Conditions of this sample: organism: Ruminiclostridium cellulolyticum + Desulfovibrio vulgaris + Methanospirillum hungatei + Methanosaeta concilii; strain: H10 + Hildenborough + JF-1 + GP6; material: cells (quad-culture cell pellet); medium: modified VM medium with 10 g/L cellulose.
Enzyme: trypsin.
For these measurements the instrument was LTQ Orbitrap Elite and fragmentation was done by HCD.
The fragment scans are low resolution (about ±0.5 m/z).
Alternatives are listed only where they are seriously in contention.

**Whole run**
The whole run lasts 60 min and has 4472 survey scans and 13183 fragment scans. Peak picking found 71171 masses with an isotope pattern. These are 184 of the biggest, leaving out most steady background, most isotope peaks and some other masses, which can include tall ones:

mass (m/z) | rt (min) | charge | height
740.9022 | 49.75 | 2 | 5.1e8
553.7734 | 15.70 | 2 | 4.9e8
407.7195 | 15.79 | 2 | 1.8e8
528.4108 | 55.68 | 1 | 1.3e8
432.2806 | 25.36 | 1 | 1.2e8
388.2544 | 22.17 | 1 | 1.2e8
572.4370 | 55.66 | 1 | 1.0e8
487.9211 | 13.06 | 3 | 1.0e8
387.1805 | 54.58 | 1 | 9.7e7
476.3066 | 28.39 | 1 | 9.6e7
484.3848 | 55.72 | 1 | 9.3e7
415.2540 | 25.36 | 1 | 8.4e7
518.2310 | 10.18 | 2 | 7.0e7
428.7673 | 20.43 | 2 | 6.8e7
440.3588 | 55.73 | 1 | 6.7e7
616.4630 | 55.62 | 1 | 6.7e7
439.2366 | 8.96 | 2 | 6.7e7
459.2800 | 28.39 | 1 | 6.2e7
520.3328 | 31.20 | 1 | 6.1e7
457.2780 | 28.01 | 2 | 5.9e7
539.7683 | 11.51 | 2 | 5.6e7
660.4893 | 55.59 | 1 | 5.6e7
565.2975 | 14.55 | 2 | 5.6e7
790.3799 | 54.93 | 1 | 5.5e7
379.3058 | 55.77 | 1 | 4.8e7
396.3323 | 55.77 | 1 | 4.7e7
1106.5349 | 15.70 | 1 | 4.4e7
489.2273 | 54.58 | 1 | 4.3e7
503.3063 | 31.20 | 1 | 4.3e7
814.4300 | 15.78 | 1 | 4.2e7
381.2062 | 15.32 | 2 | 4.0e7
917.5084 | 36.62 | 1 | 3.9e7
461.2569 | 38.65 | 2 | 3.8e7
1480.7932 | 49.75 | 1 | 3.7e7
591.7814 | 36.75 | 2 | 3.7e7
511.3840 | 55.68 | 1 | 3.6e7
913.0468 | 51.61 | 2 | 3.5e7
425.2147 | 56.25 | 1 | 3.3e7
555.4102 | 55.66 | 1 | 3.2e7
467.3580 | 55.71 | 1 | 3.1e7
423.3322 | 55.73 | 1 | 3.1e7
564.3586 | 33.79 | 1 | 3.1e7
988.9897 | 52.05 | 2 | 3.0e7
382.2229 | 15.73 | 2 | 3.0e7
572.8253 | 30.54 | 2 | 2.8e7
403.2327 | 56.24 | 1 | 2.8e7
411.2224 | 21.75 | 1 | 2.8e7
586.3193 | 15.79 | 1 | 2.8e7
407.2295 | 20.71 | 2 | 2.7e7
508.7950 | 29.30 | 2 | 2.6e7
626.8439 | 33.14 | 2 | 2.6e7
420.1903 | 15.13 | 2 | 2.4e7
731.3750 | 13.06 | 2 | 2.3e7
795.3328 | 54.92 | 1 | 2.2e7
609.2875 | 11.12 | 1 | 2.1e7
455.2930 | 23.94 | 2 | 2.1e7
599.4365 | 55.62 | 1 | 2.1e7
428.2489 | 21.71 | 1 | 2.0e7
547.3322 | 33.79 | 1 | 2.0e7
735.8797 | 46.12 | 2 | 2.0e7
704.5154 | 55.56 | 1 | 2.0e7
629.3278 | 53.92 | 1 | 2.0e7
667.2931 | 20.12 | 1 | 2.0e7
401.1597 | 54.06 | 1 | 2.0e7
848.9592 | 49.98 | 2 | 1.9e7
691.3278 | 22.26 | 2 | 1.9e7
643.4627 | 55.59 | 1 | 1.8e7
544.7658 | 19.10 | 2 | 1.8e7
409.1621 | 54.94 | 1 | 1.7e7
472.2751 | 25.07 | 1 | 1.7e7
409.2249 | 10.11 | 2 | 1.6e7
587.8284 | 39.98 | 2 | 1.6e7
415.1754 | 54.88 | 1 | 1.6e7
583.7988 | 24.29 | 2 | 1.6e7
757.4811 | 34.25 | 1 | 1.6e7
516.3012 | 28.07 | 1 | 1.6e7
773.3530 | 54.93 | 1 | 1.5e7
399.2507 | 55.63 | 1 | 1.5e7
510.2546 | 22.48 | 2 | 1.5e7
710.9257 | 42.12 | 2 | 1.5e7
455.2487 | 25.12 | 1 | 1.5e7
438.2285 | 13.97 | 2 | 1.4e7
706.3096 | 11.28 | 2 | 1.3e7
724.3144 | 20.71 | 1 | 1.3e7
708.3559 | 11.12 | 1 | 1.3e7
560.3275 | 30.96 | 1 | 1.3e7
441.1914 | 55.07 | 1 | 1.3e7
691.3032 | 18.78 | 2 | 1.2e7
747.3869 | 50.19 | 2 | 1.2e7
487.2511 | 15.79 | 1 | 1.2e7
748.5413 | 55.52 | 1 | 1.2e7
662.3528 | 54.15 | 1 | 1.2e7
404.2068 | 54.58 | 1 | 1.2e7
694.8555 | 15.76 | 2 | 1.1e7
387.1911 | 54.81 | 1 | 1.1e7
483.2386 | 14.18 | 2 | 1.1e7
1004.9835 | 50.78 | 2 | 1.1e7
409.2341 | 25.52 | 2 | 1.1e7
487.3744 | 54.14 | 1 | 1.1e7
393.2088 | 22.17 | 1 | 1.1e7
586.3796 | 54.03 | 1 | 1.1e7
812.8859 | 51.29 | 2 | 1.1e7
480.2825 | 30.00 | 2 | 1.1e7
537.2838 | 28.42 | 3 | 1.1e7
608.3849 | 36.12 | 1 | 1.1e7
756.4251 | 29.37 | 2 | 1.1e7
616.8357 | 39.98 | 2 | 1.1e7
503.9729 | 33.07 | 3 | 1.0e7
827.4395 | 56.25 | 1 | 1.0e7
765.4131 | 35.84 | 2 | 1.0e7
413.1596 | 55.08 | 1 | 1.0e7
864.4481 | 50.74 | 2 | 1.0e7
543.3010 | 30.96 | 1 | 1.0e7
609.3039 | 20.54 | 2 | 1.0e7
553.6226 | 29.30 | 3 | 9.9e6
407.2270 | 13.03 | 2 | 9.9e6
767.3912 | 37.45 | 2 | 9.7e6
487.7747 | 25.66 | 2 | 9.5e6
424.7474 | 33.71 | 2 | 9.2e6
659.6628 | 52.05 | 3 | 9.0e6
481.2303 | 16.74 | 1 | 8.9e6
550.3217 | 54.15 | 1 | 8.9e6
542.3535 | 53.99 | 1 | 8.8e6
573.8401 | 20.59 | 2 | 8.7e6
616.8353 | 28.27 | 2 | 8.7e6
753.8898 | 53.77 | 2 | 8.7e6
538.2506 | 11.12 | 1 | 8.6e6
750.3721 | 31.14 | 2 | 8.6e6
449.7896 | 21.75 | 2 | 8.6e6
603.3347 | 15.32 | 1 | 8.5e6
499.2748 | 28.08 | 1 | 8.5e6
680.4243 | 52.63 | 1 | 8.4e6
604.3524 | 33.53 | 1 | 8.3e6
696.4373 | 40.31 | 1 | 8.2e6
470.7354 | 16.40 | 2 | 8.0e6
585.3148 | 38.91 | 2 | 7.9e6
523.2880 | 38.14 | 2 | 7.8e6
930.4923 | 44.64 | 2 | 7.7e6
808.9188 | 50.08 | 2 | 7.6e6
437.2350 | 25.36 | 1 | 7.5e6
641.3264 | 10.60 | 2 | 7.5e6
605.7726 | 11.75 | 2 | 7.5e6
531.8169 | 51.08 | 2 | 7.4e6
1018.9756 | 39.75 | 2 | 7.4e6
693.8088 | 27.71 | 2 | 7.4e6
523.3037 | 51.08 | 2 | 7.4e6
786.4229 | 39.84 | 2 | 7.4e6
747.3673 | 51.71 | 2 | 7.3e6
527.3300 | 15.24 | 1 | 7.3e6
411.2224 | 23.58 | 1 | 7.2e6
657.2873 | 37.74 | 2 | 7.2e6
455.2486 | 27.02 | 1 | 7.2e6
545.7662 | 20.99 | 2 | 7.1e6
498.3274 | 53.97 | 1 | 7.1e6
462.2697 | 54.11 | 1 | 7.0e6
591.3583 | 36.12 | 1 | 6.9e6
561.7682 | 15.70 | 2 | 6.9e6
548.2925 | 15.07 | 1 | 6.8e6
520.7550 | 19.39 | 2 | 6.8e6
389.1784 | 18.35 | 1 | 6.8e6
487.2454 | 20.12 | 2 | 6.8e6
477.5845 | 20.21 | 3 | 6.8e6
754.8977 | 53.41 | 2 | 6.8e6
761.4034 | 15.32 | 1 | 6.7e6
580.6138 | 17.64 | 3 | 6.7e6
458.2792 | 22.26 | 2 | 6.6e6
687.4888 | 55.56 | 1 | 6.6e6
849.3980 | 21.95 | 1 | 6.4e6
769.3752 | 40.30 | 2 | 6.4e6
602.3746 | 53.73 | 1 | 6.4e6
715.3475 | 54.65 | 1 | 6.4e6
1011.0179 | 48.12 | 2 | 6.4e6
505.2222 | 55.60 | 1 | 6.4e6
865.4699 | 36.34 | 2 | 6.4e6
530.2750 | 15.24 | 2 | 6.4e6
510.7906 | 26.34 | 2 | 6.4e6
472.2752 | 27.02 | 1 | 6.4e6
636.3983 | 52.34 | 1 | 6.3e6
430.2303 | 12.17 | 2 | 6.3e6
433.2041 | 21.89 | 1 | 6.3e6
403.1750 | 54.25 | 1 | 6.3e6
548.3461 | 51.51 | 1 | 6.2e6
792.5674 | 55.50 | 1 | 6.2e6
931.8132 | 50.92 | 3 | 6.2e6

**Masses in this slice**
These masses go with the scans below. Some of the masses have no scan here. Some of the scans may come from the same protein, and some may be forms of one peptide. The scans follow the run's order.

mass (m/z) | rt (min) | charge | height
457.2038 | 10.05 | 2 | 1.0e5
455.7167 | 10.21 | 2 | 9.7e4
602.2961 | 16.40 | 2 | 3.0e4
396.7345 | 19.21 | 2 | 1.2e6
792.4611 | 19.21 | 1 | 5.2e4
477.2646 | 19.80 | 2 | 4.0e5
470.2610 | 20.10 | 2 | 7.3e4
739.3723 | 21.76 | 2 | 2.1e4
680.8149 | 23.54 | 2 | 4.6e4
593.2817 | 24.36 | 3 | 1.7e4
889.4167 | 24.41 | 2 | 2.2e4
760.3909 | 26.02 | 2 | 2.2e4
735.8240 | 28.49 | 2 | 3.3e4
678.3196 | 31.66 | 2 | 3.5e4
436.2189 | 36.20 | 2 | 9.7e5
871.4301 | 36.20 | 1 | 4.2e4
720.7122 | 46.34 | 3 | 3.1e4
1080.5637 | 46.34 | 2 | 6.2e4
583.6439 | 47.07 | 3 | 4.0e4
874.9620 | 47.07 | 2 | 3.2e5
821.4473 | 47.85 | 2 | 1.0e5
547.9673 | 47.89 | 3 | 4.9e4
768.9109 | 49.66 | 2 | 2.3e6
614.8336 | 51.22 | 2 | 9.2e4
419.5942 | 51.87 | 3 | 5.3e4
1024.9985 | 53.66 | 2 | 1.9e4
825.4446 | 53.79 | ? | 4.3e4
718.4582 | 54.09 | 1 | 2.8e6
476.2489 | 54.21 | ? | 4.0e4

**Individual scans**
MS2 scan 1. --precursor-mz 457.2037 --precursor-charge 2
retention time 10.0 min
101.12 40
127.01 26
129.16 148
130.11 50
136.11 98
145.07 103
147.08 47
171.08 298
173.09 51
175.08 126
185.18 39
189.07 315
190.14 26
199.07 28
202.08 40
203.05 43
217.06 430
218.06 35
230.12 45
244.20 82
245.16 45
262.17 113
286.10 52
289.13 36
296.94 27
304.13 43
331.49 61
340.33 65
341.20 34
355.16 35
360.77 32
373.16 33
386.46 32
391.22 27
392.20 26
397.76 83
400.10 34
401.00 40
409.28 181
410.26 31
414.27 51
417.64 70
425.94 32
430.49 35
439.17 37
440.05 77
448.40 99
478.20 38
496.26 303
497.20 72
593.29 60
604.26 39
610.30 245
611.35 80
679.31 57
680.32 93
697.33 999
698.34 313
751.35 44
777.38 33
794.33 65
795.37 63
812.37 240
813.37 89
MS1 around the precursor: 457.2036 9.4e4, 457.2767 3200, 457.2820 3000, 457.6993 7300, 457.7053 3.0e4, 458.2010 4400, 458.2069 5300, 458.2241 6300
Best candidate: TDSNSFSR, firm
Peak assignments: {"175.08": "y1 +R", "262.17": "y2 +S", "409.28": "y3 +F", "496.26": "y4 +S", "610.30": "y5 +N", "697.33": "y6 +S", "812.37": "y7 +D", "217.06": "b2 +TD", "304.13": "b3 +S", "244.20": "y2-H2O", "391.22": "y3-H2O", "478.20": "y4-H2O", "593.29": "y5-NH3", "679.31": "y6-H2O", "680.32": "y6-NH3", "794.33": "y7-H2O", "397.76": "y7-H2O++", "199.07": "b2-H2O", "286.10": "b3-H2O", "400.10": "b4-H2O", "189.07": "a2", "448.40": "precursor-H2O++", "410.26": "y3 13C", "497.20": "y4 13C", "611.35": "y5 13C", "698.34": "y6 13C", "813.37": "y7 13C"}

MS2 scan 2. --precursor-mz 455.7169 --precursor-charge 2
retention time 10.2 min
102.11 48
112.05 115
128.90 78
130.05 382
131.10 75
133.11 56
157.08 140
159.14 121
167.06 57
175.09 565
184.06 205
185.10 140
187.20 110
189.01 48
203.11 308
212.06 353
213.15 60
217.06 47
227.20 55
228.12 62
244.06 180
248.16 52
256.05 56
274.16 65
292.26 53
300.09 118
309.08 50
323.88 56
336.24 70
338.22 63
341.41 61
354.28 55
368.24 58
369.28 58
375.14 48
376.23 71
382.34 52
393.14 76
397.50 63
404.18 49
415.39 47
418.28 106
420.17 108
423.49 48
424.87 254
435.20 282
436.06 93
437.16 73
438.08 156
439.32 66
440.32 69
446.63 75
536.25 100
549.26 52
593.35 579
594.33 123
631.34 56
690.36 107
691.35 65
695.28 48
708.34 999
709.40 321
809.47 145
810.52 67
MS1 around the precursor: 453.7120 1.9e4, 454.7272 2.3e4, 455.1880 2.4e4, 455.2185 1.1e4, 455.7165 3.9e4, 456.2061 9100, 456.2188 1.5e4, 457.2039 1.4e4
Best candidate: TTDGTPYR, firm
Peak assignments: {"338.22": "y2 +YR", "435.20": "y3 +P", "536.25": "y4 +T", "593.35": "y5 +G", "708.34": "y6 +D", "809.47": "y7 +T", "203.11": "b2 +TT", "375.14": "b4 +DG", "157.08": "y1-H2O", "418.28": "y3-NH3", "690.36": "y6-H2O", "300.09": "b3-H2O", "175.09": "y1 or a2", "436.06": "y3 13C", "594.33": "y5 13C", "709.40": "y6 13C", "810.52": "y7 13C"}

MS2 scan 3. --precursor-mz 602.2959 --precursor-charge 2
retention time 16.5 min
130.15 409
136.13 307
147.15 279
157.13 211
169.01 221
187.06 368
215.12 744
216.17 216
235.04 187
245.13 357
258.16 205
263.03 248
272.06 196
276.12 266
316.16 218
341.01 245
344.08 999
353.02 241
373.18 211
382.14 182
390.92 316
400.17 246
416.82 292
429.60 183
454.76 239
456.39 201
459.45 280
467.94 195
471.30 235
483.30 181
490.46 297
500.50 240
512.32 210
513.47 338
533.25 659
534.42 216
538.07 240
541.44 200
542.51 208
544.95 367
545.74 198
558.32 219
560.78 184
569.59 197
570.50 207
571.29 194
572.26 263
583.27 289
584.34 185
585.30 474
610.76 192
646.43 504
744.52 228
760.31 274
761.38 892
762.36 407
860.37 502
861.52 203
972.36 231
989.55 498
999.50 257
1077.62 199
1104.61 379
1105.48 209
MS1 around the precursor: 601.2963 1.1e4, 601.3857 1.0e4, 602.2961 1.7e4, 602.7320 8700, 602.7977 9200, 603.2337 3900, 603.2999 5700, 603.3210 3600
Best candidate: VDEVDLGNNTK, firm
Peak assignments: {"147.15": "y1 +K", "533.25": "y5", "646.43": "y6 +L", "761.38": "y7 +D", "860.37": "y8 +V", "989.55": "y9 +E", "1104.61": "y10 +D", "215.12": "b2 +VD", "344.08": "b3 +E", "558.32": "b5 +VD", "187.06": "a2", "316.16": "a3", "534.42": "y5 13C", "762.36": "y7 13C", "861.52": "y8 13C", "1105.48": "y10 13C"}

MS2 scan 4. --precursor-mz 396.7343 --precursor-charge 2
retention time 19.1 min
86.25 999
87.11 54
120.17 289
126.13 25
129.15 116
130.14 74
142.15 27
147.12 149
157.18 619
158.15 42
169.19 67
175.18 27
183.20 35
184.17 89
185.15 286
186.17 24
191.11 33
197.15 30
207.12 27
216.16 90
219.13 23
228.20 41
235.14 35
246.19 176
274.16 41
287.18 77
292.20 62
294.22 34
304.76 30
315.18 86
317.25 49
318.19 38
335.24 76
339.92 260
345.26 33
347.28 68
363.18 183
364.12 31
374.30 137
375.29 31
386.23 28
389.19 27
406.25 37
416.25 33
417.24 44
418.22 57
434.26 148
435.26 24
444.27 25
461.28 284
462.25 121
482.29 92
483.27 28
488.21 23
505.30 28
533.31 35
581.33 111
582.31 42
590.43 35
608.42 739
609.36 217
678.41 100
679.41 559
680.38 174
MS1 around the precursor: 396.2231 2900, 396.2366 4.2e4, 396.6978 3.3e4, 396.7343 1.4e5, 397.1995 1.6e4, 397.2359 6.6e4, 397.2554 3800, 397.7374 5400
Best candidate: LAFSGAVK, firm
Peak assignments: {"147.12": "y1 +K", "246.19": "y2 +V", "317.25": "y3 +A", "374.30": "y4 +G", "461.28": "y5 +S", "608.42": "y6 +F", "679.41": "y7 +A", "185.15": "b2 +LA", "129.15": "y1-H2O", "228.20": "y2-H2O", "444.27": "y5-NH3", "590.43": "y6-H2O", "315.18": "b3-NH3", "157.18": "a2", "120.17": "immonium F", "375.29": "y4 13C", "462.25": "y5 13C", "609.36": "y6 13C", "680.38": "y7 13C"}

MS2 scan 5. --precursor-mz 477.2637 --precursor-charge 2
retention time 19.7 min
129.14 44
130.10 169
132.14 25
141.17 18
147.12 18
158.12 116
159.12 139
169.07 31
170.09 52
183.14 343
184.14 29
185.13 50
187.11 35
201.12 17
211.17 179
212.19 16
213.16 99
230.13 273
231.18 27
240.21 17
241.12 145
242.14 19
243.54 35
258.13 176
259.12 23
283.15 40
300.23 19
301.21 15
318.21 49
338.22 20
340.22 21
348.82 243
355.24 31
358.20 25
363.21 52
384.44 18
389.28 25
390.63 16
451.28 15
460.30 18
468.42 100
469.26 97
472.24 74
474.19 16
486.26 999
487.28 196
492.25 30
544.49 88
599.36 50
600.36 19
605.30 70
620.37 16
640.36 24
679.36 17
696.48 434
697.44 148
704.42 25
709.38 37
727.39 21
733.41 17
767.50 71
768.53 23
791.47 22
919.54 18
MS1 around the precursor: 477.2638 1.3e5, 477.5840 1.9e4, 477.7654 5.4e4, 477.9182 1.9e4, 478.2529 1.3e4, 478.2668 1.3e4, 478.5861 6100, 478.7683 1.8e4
Best candidate: WAPIPANGK, firm
Peak assignments: {"147.12": "y1 +K", "318.21": "y3 +NG", "389.28": "y4 +A", "486.26": "y5 +P", "599.36": "y6 +I", "696.48": "y7 +P", "348.82": "y7++", "767.50": "y8 +A", "258.13": "b2 +WA", "355.24": "b3 +P", "129.14": "y1-H2O", "130.10": "y1-NH3", "187.11": "y2-NH3", "241.12": "b2-NH3", "230.13": "a2", "487.28": "y5 13C", "600.36": "y6 13C", "697.44": "y7 13C", "768.53": "y8 13C"}

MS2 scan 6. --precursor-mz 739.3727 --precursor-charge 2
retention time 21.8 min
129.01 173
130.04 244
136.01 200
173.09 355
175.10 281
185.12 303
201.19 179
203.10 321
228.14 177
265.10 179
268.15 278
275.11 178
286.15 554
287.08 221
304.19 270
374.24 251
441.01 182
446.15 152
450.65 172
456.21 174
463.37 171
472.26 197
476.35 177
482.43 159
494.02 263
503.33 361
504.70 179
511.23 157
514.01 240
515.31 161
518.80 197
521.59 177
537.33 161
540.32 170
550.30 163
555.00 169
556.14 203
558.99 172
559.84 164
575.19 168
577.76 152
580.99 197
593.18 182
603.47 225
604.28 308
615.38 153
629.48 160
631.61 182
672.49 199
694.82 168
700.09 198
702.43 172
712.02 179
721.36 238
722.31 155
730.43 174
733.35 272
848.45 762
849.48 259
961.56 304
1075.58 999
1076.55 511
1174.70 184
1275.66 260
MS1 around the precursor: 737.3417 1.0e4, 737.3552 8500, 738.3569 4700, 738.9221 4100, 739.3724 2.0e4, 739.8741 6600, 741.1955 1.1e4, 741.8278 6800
Best candidate: TTTVNLDETEVQK, firm
Peak assignments: {"275.11": "y2 +QK", "374.24": "y3 +V", "503.33": "y4 +E", "604.28": "y5 +T", "733.35": "y6 +E", "848.45": "y7 +D", "961.56": "y8 +L", "1075.58": "y9 +N", "1174.70": "y10 +V", "1275.66": "y11 +T", "203.10": "b2 +TT", "304.19": "b3 +T", "185.12": "b2-H2O", "286.15": "b3-H2O", "175.10": "a2", "730.43": "precursor-H2O++", "849.48": "y7 13C", "1076.55": "y9 13C"}

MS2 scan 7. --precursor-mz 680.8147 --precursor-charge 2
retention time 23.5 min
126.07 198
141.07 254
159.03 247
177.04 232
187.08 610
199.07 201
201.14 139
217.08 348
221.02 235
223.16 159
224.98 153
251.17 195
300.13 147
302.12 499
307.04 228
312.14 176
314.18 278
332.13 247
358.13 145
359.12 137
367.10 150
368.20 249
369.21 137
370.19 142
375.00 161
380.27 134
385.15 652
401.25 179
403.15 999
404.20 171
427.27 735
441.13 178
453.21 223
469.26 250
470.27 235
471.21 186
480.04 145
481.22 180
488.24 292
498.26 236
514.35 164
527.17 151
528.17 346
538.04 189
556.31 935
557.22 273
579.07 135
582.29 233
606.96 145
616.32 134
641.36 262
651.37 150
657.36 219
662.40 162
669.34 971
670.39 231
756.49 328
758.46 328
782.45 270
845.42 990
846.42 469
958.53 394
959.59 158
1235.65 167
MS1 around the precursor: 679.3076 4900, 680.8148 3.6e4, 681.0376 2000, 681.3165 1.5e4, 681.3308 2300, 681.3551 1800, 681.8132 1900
Best candidate: ADDTLSTTEHISA, firm
Peak assignments: {"177.04": "y2 +SA", "427.27": "y4 +HI", "556.31": "y5 +E", "657.36": "y6 +T", "758.46": "y7 +T", "845.42": "y8 +S", "958.53": "y9 +L", "480.04": "y9++", "187.08": "b2 +AD", "302.12": "b3 +D", "403.15": "b4 +T", "385.15": "b4-H2O", "498.26": "b5-H2O", "488.24": "a5", "159.03": "a2 or y2-H2O", "404.20": "b4 13C", "557.22": "y5 13C", "846.42": "y8 13C", "959.59": "y9 13C"}

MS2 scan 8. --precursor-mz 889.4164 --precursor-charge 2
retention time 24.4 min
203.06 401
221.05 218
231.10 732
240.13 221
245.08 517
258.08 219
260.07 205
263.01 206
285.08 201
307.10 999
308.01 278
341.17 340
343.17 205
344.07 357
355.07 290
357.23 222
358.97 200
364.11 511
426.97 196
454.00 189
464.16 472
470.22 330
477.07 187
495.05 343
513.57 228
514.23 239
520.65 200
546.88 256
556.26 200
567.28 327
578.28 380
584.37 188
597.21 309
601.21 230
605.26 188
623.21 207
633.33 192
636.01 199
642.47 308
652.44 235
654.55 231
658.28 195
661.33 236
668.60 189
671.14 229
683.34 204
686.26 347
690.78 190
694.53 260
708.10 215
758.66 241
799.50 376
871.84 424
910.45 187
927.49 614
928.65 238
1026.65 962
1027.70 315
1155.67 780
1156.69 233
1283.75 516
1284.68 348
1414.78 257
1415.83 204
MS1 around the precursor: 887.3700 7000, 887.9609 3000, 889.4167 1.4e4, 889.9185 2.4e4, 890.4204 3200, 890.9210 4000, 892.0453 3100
Best candidate: KVIENSQQVEQMTED, firm
Peak assignments: {"263.01": "y2 +ED", "364.11": "y3 +T", "495.05": "y4 +M", "623.21": "y5 +Q", "341.17": "b3 +KVI", "470.22": "b4 +E", "584.37": "b5 +N", "671.14": "b6 +S", "799.50": "b7 +Q", "927.49": "b8 +Q", "1026.65": "b9 +V", "1155.67": "b10 +E", "578.28": "b10++", "1283.75": "b11 +Q", "642.47": "b11++", "1414.78": "b12 +M", "708.10": "b12++", "758.66": "b13++ +T", "477.07": "y4-H2O", "605.26": "y5-H2O", "567.28": "b5-NH3", "910.45": "b8-NH3", "556.26": "a5", "928.65": "b8 13C", "1027.70": "b9 13C", "1156.69": "b10 13C", "1284.68": "b11 13C", "1415.83": "b12 13C"}

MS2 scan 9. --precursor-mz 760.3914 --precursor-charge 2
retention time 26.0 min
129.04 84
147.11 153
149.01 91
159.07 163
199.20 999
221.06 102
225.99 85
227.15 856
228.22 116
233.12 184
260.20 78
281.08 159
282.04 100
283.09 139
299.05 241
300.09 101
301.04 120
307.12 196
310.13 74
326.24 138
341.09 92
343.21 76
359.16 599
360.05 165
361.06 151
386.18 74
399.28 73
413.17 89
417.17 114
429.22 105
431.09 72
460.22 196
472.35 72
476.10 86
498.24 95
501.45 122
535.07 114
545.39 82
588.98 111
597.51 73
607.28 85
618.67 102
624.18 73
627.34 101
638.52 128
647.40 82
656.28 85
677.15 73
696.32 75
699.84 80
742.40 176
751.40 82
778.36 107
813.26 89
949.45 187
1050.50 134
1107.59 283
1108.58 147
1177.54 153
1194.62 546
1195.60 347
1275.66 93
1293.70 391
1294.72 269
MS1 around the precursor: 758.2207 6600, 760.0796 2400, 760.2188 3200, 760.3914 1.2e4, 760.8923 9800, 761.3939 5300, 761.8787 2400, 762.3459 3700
Best candidate: LIVSGTGNGNFTPDK, firm
Peak assignments: {"147.11": "y1 +K", "359.16": "y3 +PD", "460.22": "y4 +T", "607.28": "y5 +F", "778.36": "y7 +GN", "949.45": "y9 +GN", "1050.50": "y10 +T", "1107.59": "y11 +G", "1194.62": "y12 +S", "1293.70": "y13 +V", "647.40": "y13++", "227.15": "b2 +LI", "326.24": "b3 +V", "413.17": "b4 +S", "742.40": "b8", "129.04": "y1-H2O", "341.09": "y3-H2O", "1177.54": "y12-NH3", "199.20": "a2", "751.40": "precursor-H2O++", "360.05": "y3 13C", "1108.58": "y11 13C", "1195.60": "y12 13C", "1294.72": "y13 13C"}

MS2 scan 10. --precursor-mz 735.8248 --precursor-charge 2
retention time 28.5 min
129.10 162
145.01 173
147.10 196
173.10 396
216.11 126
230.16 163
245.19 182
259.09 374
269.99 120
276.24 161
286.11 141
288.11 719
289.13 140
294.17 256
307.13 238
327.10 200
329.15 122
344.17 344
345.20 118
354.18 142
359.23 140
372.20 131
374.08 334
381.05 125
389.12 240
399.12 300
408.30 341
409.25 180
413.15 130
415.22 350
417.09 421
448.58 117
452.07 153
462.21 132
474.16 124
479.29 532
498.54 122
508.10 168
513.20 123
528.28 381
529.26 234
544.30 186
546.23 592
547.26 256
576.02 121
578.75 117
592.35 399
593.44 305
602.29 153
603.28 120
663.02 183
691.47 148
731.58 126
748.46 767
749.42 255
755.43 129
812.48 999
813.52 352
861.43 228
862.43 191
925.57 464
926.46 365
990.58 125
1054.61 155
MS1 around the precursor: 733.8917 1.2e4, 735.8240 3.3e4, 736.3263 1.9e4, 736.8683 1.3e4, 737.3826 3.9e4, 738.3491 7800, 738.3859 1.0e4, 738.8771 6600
Best candidate: DGDEEIGYIANM[Oxidation]K, firm
Peak assignments: {"147.10": "y1 +K", "294.17": "y2 +M[Oxidation]", "408.30": "y3 +N", "479.29": "y4 +A", "592.35": "y5 +I", "755.43": "y6 +Y", "812.48": "y7 +G", "925.57": "y8 +I", "1054.61": "y9 +E", "173.10": "b2 +DG", "288.11": "b3 +D", "417.09": "b4 +E", "546.23": "b5 +E", "129.10": "y1-H2O", "276.24": "y2-H2O", "462.21": "y4-NH3", "399.12": "b4-H2O", "861.43": "b8-H2O", "145.01": "a2", "389.12": "a4", "547.26": "b5 13C", "813.52": "y7 13C"}

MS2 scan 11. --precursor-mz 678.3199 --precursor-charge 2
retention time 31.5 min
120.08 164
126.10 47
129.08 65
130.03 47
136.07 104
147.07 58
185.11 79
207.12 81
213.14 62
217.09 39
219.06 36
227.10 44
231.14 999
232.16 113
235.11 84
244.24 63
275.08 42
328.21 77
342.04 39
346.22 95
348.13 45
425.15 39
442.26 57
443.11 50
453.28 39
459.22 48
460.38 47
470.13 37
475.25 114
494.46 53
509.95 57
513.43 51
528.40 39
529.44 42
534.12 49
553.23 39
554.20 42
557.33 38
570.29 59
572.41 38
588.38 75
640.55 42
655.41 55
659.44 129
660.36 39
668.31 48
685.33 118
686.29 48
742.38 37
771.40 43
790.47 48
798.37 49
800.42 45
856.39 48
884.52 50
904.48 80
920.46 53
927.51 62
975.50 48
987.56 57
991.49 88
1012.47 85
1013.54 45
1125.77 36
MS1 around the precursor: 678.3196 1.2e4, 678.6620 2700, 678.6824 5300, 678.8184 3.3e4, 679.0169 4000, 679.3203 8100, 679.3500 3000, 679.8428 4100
Best candidate: IVDPETNQDLPD, firm
Peak assignments: {"231.14": "y2 +PD", "459.22": "y4 +DL", "328.21": "b3 +IVD", "425.15": "b4 +P", "554.20": "b5 +E", "655.41": "b6 +T", "1012.47": "b9 +NQD", "570.29": "y5-NH3", "185.11": "a2", "1013.54": "b9 13C"}

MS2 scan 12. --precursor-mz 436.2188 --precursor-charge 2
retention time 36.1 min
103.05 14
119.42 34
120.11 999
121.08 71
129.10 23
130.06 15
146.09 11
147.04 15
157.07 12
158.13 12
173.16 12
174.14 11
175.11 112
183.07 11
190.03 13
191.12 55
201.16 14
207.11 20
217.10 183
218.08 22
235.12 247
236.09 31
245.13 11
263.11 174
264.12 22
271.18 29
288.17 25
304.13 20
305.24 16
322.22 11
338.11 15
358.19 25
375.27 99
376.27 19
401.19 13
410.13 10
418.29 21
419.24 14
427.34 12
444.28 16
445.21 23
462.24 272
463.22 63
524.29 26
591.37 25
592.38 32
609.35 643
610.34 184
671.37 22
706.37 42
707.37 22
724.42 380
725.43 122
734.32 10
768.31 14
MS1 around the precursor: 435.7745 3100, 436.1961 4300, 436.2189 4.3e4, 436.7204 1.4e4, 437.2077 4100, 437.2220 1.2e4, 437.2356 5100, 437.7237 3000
Best candidate: FDFSSLR, firm
Peak assignments: {"175.11": "y1 +R", "288.17": "y2 +L", "375.27": "y3 +S", "462.24": "y4 +S", "609.35": "y5 +F", "724.42": "y6 +D", "263.11": "b2 +FD", "271.18": "y2-NH3", "358.19": "y3-NH3", "445.21": "y4-NH3", "591.37": "y5-H2O", "592.38": "y5-NH3", "706.37": "y6-H2O", "235.12": "a2", "376.27": "y3 13C", "463.22": "y4 13C", "610.34": "y5 13C", "725.43": "y6 13C"}

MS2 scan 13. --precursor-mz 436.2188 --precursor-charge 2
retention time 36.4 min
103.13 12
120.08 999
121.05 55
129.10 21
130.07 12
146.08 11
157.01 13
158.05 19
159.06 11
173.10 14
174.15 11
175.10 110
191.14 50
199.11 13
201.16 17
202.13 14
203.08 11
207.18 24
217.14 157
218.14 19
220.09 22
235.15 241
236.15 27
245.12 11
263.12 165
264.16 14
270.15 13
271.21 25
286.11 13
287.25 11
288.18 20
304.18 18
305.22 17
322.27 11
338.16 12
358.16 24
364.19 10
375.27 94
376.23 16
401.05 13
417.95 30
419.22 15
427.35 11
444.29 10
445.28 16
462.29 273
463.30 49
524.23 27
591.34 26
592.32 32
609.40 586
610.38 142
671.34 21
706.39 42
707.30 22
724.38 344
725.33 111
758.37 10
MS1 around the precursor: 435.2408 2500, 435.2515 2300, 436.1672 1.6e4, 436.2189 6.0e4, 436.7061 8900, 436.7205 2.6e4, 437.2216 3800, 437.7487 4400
Same precursor as scan 12 and at about the same time. Recurring here: that scan's b2, y1, y2, y3, y4, y5 and y6.
Best candidate: FDFSSLR, firm
Peak assignments: {"175.10": "y1 +R", "288.18": "y2 +L", "375.27": "y3 +S", "462.29": "y4 +S", "609.40": "y5 +F", "724.38": "y6 +D", "263.12": "b2 +FD", "271.21": "y2-NH3", "358.16": "y3-NH3", "591.34": "y5-H2O", "592.32": "y5-NH3", "706.39": "y6-H2O", "235.15": "a2", "376.23": "y3 13C", "463.30": "y4 13C", "610.38": "y5 13C", "725.33": "y6 13C"}

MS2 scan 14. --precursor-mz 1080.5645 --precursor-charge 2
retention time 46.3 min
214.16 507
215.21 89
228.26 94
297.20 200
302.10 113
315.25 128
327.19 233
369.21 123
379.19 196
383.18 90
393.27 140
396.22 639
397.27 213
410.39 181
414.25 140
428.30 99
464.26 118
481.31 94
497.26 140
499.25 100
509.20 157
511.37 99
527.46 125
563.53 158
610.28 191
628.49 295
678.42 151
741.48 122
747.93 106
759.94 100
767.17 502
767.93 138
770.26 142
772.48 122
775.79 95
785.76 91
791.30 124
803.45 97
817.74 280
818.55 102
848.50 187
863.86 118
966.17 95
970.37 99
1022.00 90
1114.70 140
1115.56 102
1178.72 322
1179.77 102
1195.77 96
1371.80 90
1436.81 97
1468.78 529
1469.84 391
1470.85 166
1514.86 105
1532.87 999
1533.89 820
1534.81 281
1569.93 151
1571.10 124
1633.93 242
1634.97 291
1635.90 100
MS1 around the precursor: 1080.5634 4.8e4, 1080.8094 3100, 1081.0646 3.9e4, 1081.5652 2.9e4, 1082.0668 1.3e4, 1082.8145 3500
Best candidate: VNLSITPGSISENGIDVAM[Oxidation]VK, firm
Peak assignments: {"393.27": "y3 +M[Oxidation]VK", "464.26": "y4 +A", "563.53": "y5 +V", "678.42": "y6 +D", "848.50": "y8 +GI", "1178.72": "y11 +SEN", "1532.87": "y15", "767.17": "y15++", "1633.93": "y16 +T", "817.74": "y16++", "214.16": "b2 +VN", "327.19": "b3 +L", "414.25": "b4 +S", "527.46": "b5 +I", "628.49": "b6 +T", "228.26": "y2-H2O", "1514.86": "y15-H2O", "396.22": "b4-H2O", "1569.93": "a16", "1179.77": "y11 13C", "1533.89": "y15 13C", "1634.97": "y16 13C"}

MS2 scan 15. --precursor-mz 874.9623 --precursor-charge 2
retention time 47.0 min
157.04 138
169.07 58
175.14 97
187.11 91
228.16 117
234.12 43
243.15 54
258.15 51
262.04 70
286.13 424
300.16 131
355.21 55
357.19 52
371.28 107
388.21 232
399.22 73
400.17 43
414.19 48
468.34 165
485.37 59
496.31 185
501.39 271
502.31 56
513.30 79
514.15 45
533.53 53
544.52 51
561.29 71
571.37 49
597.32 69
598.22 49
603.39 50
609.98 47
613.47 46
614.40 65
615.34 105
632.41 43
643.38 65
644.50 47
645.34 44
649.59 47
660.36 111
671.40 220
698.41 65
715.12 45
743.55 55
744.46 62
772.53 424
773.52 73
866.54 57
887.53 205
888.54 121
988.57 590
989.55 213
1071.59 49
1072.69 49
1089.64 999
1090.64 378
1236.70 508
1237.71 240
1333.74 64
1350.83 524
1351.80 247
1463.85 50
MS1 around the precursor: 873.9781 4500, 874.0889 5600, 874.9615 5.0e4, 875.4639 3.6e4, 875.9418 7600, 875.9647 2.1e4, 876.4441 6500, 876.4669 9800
Best candidate: VGELNFTTDTGIINVR, firm
Peak assignments: {"175.14": "y1 +R", "388.21": "y3 +NV", "501.39": "y4 +I", "614.40": "y5 +I", "671.40": "y6 +G", "772.53": "y7 +T", "887.53": "y8 +D", "988.57": "y9 +T", "1089.64": "y10 +T", "1236.70": "y11 +F", "1350.83": "y12 +N", "1463.85": "y13 +L", "157.04": "b2 +VG", "286.13": "b3 +E", "399.22": "b4 +L", "513.30": "b5 +N", "660.36": "b6 +F", "597.32": "y5-NH3", "1071.59": "y10-H2O", "1072.69": "y10-NH3", "496.31": "b5-NH3", "643.38": "b6-NH3", "744.46": "b7-NH3", "258.15": "a3", "371.28": "a4", "485.37": "a5", "632.41": "a6", "502.31": "y4 13C", "773.52": "y7 13C", "888.54": "y8 13C", "989.55": "y9 13C", "1090.64": "y10 13C", "1237.71": "y11 13C", "1351.80": "y12 13C"}

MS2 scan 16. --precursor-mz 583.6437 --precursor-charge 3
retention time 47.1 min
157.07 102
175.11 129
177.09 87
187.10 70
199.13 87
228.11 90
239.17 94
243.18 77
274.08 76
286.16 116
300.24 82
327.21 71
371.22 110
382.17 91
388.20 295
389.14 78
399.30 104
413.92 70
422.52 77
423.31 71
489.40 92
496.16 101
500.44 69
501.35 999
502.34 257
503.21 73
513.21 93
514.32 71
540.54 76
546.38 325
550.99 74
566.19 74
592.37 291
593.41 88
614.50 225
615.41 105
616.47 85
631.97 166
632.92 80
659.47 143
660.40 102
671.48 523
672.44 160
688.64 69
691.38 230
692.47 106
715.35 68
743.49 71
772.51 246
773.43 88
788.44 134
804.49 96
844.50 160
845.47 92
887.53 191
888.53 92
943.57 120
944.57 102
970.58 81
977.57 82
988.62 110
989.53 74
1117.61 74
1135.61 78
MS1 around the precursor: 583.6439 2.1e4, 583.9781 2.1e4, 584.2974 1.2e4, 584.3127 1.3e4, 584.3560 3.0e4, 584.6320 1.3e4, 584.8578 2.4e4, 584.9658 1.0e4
Same neutral mass as scan 15, at another charge and at about the same time. Recurring here: scan 15's y1, y3, y4, y5, y6, y7, y8 and y9.
Best candidate: VGELNFTTDTGIINVR, firm
Peak assignments: {"175.11": "y1 +R", "274.08": "y2 +V", "388.20": "y3 +N", "501.35": "y4 +I", "614.50": "y5 +I", "671.48": "y6 +G", "772.51": "y7 +T", "887.53": "y8 +D", "988.62": "y9 +T", "286.16": "b3 +VGE", "399.30": "b4 +L", "513.21": "b5 +N", "977.57": "b9", "489.40": "b9++", "1135.61": "b11 +TG", "970.58": "y9-H2O", "743.49": "b7-H2O", "844.50": "b8-H2O", "1117.61": "b11-H2O", "157.07": "b2 or y1-H2O", "371.22": "y3-NH3 or a4", "389.14": "y3 13C", "502.34": "y4 13C", "615.41": "y5 13C", "672.44": "y6 13C", "773.43": "y7 13C", "845.47": "b8-H2O 13C", "888.53": "y8 13C", "989.53": "y9 13C"}

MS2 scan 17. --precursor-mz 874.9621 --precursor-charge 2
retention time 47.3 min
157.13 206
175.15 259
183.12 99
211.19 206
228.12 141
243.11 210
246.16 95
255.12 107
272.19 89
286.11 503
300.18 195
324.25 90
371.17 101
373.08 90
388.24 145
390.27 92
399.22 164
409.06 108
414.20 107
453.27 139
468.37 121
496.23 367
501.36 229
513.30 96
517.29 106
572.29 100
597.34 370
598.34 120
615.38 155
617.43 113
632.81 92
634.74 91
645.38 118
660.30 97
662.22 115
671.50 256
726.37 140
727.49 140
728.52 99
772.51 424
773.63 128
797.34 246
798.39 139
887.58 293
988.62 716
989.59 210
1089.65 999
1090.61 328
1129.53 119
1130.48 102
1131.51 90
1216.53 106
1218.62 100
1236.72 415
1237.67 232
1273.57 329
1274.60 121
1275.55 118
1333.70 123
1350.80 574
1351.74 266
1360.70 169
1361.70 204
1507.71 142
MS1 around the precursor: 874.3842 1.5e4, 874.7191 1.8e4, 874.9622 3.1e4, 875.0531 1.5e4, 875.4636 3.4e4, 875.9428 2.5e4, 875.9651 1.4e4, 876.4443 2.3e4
The same neutral mass as scan 16, in a different charge state and at about the same time. Recurring here: scan 16's b5, y1, y3, y4, y6, y7, y8 and y9.
Best candidate: VGELNFTTDTGIINVR, firm
Peak assignments: {"175.15": "y1 +R", "388.24": "y3 +NV", "501.36": "y4 +I", "671.50": "y6 +GI", "772.51": "y7 +T", "887.58": "y8 +D", "988.62": "y9 +T", "1089.65": "y10 +T", "1236.72": "y11 +F", "1350.80": "y12 +N", "157.13": "b2 +VG", "286.11": "b3 +E", "399.22": "b4 +L", "513.30": "b5 +N", "660.30": "b6 +F", "1361.70": "b13", "496.23": "b5-NH3", "371.17": "y3-NH3 or a4", "1333.70": "y12-NH3 or a13", "773.63": "y7 13C", "989.59": "y9 13C", "1090.61": "y10 13C", "1237.67": "y11 13C", "1351.74": "y12 13C"}

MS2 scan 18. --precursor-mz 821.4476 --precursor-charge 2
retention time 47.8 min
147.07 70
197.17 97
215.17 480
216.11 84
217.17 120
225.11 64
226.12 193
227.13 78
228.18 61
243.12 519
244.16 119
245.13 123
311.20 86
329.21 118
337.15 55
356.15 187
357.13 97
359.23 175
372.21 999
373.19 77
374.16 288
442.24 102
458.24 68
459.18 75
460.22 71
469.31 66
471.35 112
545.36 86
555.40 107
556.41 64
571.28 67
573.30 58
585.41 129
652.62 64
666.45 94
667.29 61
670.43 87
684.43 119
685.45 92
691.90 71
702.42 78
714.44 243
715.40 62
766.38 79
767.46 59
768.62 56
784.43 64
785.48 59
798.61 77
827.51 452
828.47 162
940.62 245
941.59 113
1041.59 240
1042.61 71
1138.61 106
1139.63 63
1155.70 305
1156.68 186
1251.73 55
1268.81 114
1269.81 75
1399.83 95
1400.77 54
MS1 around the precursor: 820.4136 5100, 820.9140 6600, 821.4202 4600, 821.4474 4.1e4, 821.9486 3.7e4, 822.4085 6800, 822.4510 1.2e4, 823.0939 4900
Best candidate: EIMLNTIIENVPQK, good
Peak assignments: {"147.07": "y1 +K", "372.21": "y3 +PQ", "471.35": "y4 +V", "585.41": "y5 +N", "714.44": "y6 +E", "827.51": "y7 +I", "940.62": "y8 +I", "1041.59": "y9 +T", "1155.70": "y10 +N", "1268.81": "y11 +L", "1399.83": "y12 +M", "243.12": "b2 +EI", "374.16": "b3 +M", "702.42": "b6 +LNT", "1138.61": "y10-NH3", "1251.73": "y11-NH3", "225.11": "b2-H2O", "226.12": "b2-NH3", "356.15": "b3-H2O", "469.31": "b4-H2O", "684.43": "b6-H2O", "215.17": "a2", "459.18": "a4", "573.30": "a5", "373.19": "y3 13C", "715.40": "y6 13C", "828.47": "y7 13C", "941.59": "y8 13C", "1042.61": "y9 13C", "1139.63": "y10-NH3 13C", "1156.68": "y10 13C", "1269.81": "y11 13C", "1400.77": "y12 13C"}

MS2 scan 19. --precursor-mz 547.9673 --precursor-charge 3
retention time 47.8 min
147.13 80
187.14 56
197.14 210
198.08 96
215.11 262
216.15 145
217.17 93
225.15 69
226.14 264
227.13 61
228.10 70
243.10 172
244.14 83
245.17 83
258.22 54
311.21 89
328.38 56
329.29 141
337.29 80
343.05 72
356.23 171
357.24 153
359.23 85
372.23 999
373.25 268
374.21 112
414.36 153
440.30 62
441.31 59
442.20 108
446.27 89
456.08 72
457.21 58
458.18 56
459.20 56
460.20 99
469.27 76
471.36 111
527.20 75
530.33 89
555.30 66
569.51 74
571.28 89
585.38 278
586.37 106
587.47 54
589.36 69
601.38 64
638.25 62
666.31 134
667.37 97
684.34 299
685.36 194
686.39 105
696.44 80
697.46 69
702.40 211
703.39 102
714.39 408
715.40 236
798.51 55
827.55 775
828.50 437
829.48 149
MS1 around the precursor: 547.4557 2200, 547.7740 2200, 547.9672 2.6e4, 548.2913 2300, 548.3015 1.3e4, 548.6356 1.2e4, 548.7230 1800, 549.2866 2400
Same neutral mass as scan 18, at another charge and at about the same time. Recurring here: scan 18's b2, b6, y1, y3, y4, y5, y6 and y7.
Best candidate: EIMLNTIIENVPQK, firm
Peak assignments: {"147.13": "y1 +K", "372.23": "y3 +PQ", "471.36": "y4 +V", "585.38": "y5 +N", "714.39": "y6 +E", "827.55": "y7 +I", "414.36": "y7++", "243.10": "b2 +EI", "601.38": "b5 +MLN", "702.40": "b6 +T", "258.22": "y2-NH3", "696.44": "y6-H2O", "225.15": "b2-H2O", "356.23": "b3-H2O", "469.27": "b4-H2O", "215.11": "a2", "684.34": "b6-H2O or b12++", "373.25": "y3 13C", "703.39": "b6 13C", "715.40": "y6 13C", "828.50": "y7 13C"}

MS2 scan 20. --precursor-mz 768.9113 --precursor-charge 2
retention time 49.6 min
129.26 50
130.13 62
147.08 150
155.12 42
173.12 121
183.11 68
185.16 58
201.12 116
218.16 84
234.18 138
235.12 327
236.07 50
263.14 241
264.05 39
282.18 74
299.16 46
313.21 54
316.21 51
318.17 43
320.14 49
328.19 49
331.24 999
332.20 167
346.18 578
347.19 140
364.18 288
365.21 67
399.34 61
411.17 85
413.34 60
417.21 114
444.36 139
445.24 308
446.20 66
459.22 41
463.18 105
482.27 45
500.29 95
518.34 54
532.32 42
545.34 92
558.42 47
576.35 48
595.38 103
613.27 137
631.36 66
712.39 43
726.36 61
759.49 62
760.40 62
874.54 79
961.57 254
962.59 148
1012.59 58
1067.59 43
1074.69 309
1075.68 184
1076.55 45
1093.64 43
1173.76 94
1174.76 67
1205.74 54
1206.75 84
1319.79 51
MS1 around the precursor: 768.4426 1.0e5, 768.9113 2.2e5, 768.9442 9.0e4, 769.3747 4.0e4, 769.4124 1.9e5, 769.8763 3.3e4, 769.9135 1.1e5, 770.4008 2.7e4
Best candidate: DFTVLSDTITIPSK, firm
Peak assignments: {"147.08": "y1 +K", "234.18": "y2 +S", "331.24": "y3 +P", "444.36": "y4 +I", "545.34": "y5 +T", "759.49": "y7 +TI", "874.54": "y8 +D", "961.57": "y9 +S", "1074.69": "y10 +L", "1173.76": "y11 +V", "263.14": "b2 +DF", "364.18": "b3 +T", "463.18": "b4 +V", "576.35": "b5 +L", "1093.64": "b10", "1206.75": "b11 +I", "130.13": "y1-NH3", "313.21": "y3-H2O", "346.18": "b3-H2O", "445.24": "b4-H2O", "558.42": "b5-H2O", "235.12": "a2", "365.21": "b3 13C", "962.59": "y9 13C", "1075.68": "y10 13C", "1174.76": "y11 13C"}

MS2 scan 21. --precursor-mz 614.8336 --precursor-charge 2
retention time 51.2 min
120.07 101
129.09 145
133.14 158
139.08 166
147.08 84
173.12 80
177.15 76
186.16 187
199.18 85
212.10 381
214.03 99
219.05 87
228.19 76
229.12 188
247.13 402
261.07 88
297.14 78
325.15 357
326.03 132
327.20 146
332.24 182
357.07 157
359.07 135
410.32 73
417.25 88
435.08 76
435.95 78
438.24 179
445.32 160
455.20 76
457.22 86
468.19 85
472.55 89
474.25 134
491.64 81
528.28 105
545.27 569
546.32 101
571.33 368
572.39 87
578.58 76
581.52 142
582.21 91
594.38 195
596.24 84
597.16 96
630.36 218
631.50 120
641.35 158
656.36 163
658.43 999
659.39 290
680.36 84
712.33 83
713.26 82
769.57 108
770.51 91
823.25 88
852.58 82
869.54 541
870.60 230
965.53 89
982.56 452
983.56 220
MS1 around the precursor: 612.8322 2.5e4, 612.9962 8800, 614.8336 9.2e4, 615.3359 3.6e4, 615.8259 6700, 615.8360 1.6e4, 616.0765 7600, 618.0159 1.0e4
Best candidate: NVLM[Oxidation]AIPNIID, firm
Peak assignments: {"247.13": "y2 +ID", "571.33": "y5 +PNI", "214.03": "b2 +NV", "327.20": "b3 +L", "545.27": "b5 +M[Oxidation]A", "658.43": "b6 +I", "869.54": "b8 +PN", "982.56": "b9 +I", "229.12": "y2-H2O", "528.28": "b5-NH3", "641.35": "b6-NH3", "965.53": "b9-NH3", "186.16": "a2", "630.36": "a6", "457.22": "b4-NH3 or y4-NH3", "474.25": "y4 or b4", "546.32": "b5 13C", "572.39": "y5 13C", "659.39": "b6 13C", "870.60": "b8 13C", "983.56": "b9 13C"}

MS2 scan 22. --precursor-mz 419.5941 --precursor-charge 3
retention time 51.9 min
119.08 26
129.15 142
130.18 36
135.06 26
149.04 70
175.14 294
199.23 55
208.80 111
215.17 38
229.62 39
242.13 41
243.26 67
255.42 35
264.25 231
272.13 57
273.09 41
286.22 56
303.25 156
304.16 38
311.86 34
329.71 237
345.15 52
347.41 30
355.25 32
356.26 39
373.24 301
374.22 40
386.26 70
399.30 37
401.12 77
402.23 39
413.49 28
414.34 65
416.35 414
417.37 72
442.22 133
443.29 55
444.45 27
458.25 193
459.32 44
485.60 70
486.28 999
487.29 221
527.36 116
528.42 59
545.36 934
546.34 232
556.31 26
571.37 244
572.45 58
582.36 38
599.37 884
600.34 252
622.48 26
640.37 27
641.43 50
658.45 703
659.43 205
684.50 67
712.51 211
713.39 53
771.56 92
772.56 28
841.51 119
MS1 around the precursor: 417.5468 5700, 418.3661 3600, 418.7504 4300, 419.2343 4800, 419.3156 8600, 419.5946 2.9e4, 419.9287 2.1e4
Best candidate: NLKSKDLLGLR, fair
Peak assignments: {"175.14": "y1 +R", "345.15": "y3 +GL", "458.25": "y4 +L", "356.26": "b3 +NLK", "442.22": "y8-H2O++", "571.37": "y5 or b5", "459.32": "y4 13C"}

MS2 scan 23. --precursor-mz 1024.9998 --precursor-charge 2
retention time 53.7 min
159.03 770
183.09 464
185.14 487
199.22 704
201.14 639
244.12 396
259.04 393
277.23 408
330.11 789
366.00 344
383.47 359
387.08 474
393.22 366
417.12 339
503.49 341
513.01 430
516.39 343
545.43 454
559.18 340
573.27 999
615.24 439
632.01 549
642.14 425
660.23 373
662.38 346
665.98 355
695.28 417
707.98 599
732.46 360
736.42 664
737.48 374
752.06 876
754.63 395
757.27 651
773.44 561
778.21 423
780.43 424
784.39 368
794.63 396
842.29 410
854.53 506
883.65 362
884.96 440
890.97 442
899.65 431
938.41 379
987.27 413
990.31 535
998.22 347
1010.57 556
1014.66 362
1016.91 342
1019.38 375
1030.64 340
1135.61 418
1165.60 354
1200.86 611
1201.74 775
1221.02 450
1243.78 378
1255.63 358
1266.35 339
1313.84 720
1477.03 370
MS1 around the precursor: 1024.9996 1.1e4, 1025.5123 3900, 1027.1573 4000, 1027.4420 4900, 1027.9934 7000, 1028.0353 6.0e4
Best candidate: no confident match

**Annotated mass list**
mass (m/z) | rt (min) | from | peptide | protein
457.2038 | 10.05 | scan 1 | TDSNSFSR | Flagellar basal-body rod protein FlgC (B8I3Q6)
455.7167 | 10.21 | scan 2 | TTDGTPYR | Flagellar basal-body rod protein FlgC (B8I3Q6)
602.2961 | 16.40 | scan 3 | VDEVDLGNNTK | Na-Ca exchanger/integrin-beta4 (B8I652)
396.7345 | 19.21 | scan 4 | LAFSGAVK | Na-Ca exchanger/integrin-beta4 (B8I652)
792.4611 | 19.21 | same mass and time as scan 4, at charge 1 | LAFSGAVK | Na-Ca exchanger/integrin-beta4 (B8I652)
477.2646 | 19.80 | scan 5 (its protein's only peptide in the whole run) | WAPIPANGK | Type IV pilus assembly protein PilO (B8I5K0) (rests on one peptide)
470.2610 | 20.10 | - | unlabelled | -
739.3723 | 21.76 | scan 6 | TTTVNLDETEVQK | Na-Ca exchanger/integrin-beta4 (B8I652)
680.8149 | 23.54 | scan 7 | ADDTLSTTEHISA | Methyl-accepting chemotaxis sensory transducer (B8I6I6)
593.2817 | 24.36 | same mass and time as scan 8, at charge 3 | KVIENSQQVEQMTED | Methyl-accepting chemotaxis sensory transducer (B8I6I6)
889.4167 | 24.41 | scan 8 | KVIENSQQVEQMTED | Methyl-accepting chemotaxis sensory transducer (B8I6I6)
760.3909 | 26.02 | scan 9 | LIVSGTGNGNFTPDK | Na-Ca exchanger/integrin-beta4 (B8I652)
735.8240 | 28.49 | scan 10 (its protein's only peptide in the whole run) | DGDEEIGYIANM[Oxidation]K | Glycoside hydrolase family 43 (B8I9B3) (rests on one peptide)
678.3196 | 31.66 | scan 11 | IVDPETNQDLPD | AMP-dependent synthetase and ligase (B8I367)
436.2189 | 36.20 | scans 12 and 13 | FDFSSLR | AMP-dependent synthetase and ligase (B8I367)
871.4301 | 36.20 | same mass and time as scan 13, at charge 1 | FDFSSLR | AMP-dependent synthetase and ligase (B8I367)
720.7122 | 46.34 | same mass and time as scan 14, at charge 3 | VNLSITPGSISENGIDVAM[Oxidation]VK | Na-Ca exchanger/integrin-beta4 (B8I652)
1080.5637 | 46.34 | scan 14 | VNLSITPGSISENGIDVAM[Oxidation]VK | Na-Ca exchanger/integrin-beta4 (B8I652)
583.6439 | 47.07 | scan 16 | VGELNFTTDTGIINVR | Na-Ca exchanger/integrin-beta4 (B8I652)
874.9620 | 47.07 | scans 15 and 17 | VGELNFTTDTGIINVR | Na-Ca exchanger/integrin-beta4 (B8I652)
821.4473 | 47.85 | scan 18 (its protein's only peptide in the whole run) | EIMLNTIIENVPQK | Pyruvate ferredoxin/flavodoxin oxidoreductase (B8I1E6) (rests on one peptide)
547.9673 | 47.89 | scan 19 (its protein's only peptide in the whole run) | EIMLNTIIENVPQK | Pyruvate ferredoxin/flavodoxin oxidoreductase (B8I1E6) (rests on one peptide)
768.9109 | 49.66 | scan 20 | DFTVLSDTITIPSK | Na-Ca exchanger/integrin-beta4 (B8I652)
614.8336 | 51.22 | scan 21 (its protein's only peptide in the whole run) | NVLM[Oxidation]AIPNIID | Serine--tRNA ligase (B8I0E7) (rests on one peptide)
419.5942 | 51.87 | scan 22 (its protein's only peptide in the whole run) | NLKSKDLLGLR (uncertain) | pyrB, if the peptide is right (rests on one peptide)
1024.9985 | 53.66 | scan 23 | unlabelled | -
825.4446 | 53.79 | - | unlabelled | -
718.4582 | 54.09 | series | likely a PEG-type polymer or detergent, in a series 44.026 Da apart in neutral mass | -
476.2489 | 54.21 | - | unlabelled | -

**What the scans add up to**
- Scans 1 and 2: 2 peptides of Flagellar basal-body rod protein FlgC (Ccel_2053, B8I3Q6). These scans cover residues 36-43 and 53-60 of its 147 residues.
- Scans 3, 4, 6, 9, 14, 15, 16, 17 and 20: 7 peptides of Na-Ca exchanger/integrin-beta4 (Ccel_2489, B8I652). These scans cover residues 52-67, 437-457, 472-479, 482-495, 670-680, 1270-1282 and 1498-1512 of its 1661 residues.
- Scans 7 and 8: 2 peptides of Methyl-accepting chemotaxis sensory transducer (Ccel_0496, B8I6I6). These scans cover residues 116-130 and 135-147 of its 414 residues.
- Scans 11, 12 and 13: 2 peptides of AMP-dependent synthetase and ligase (Ccel_1862, B8I367). These scans cover residues 302-308 and 374-385 of its 554 residues.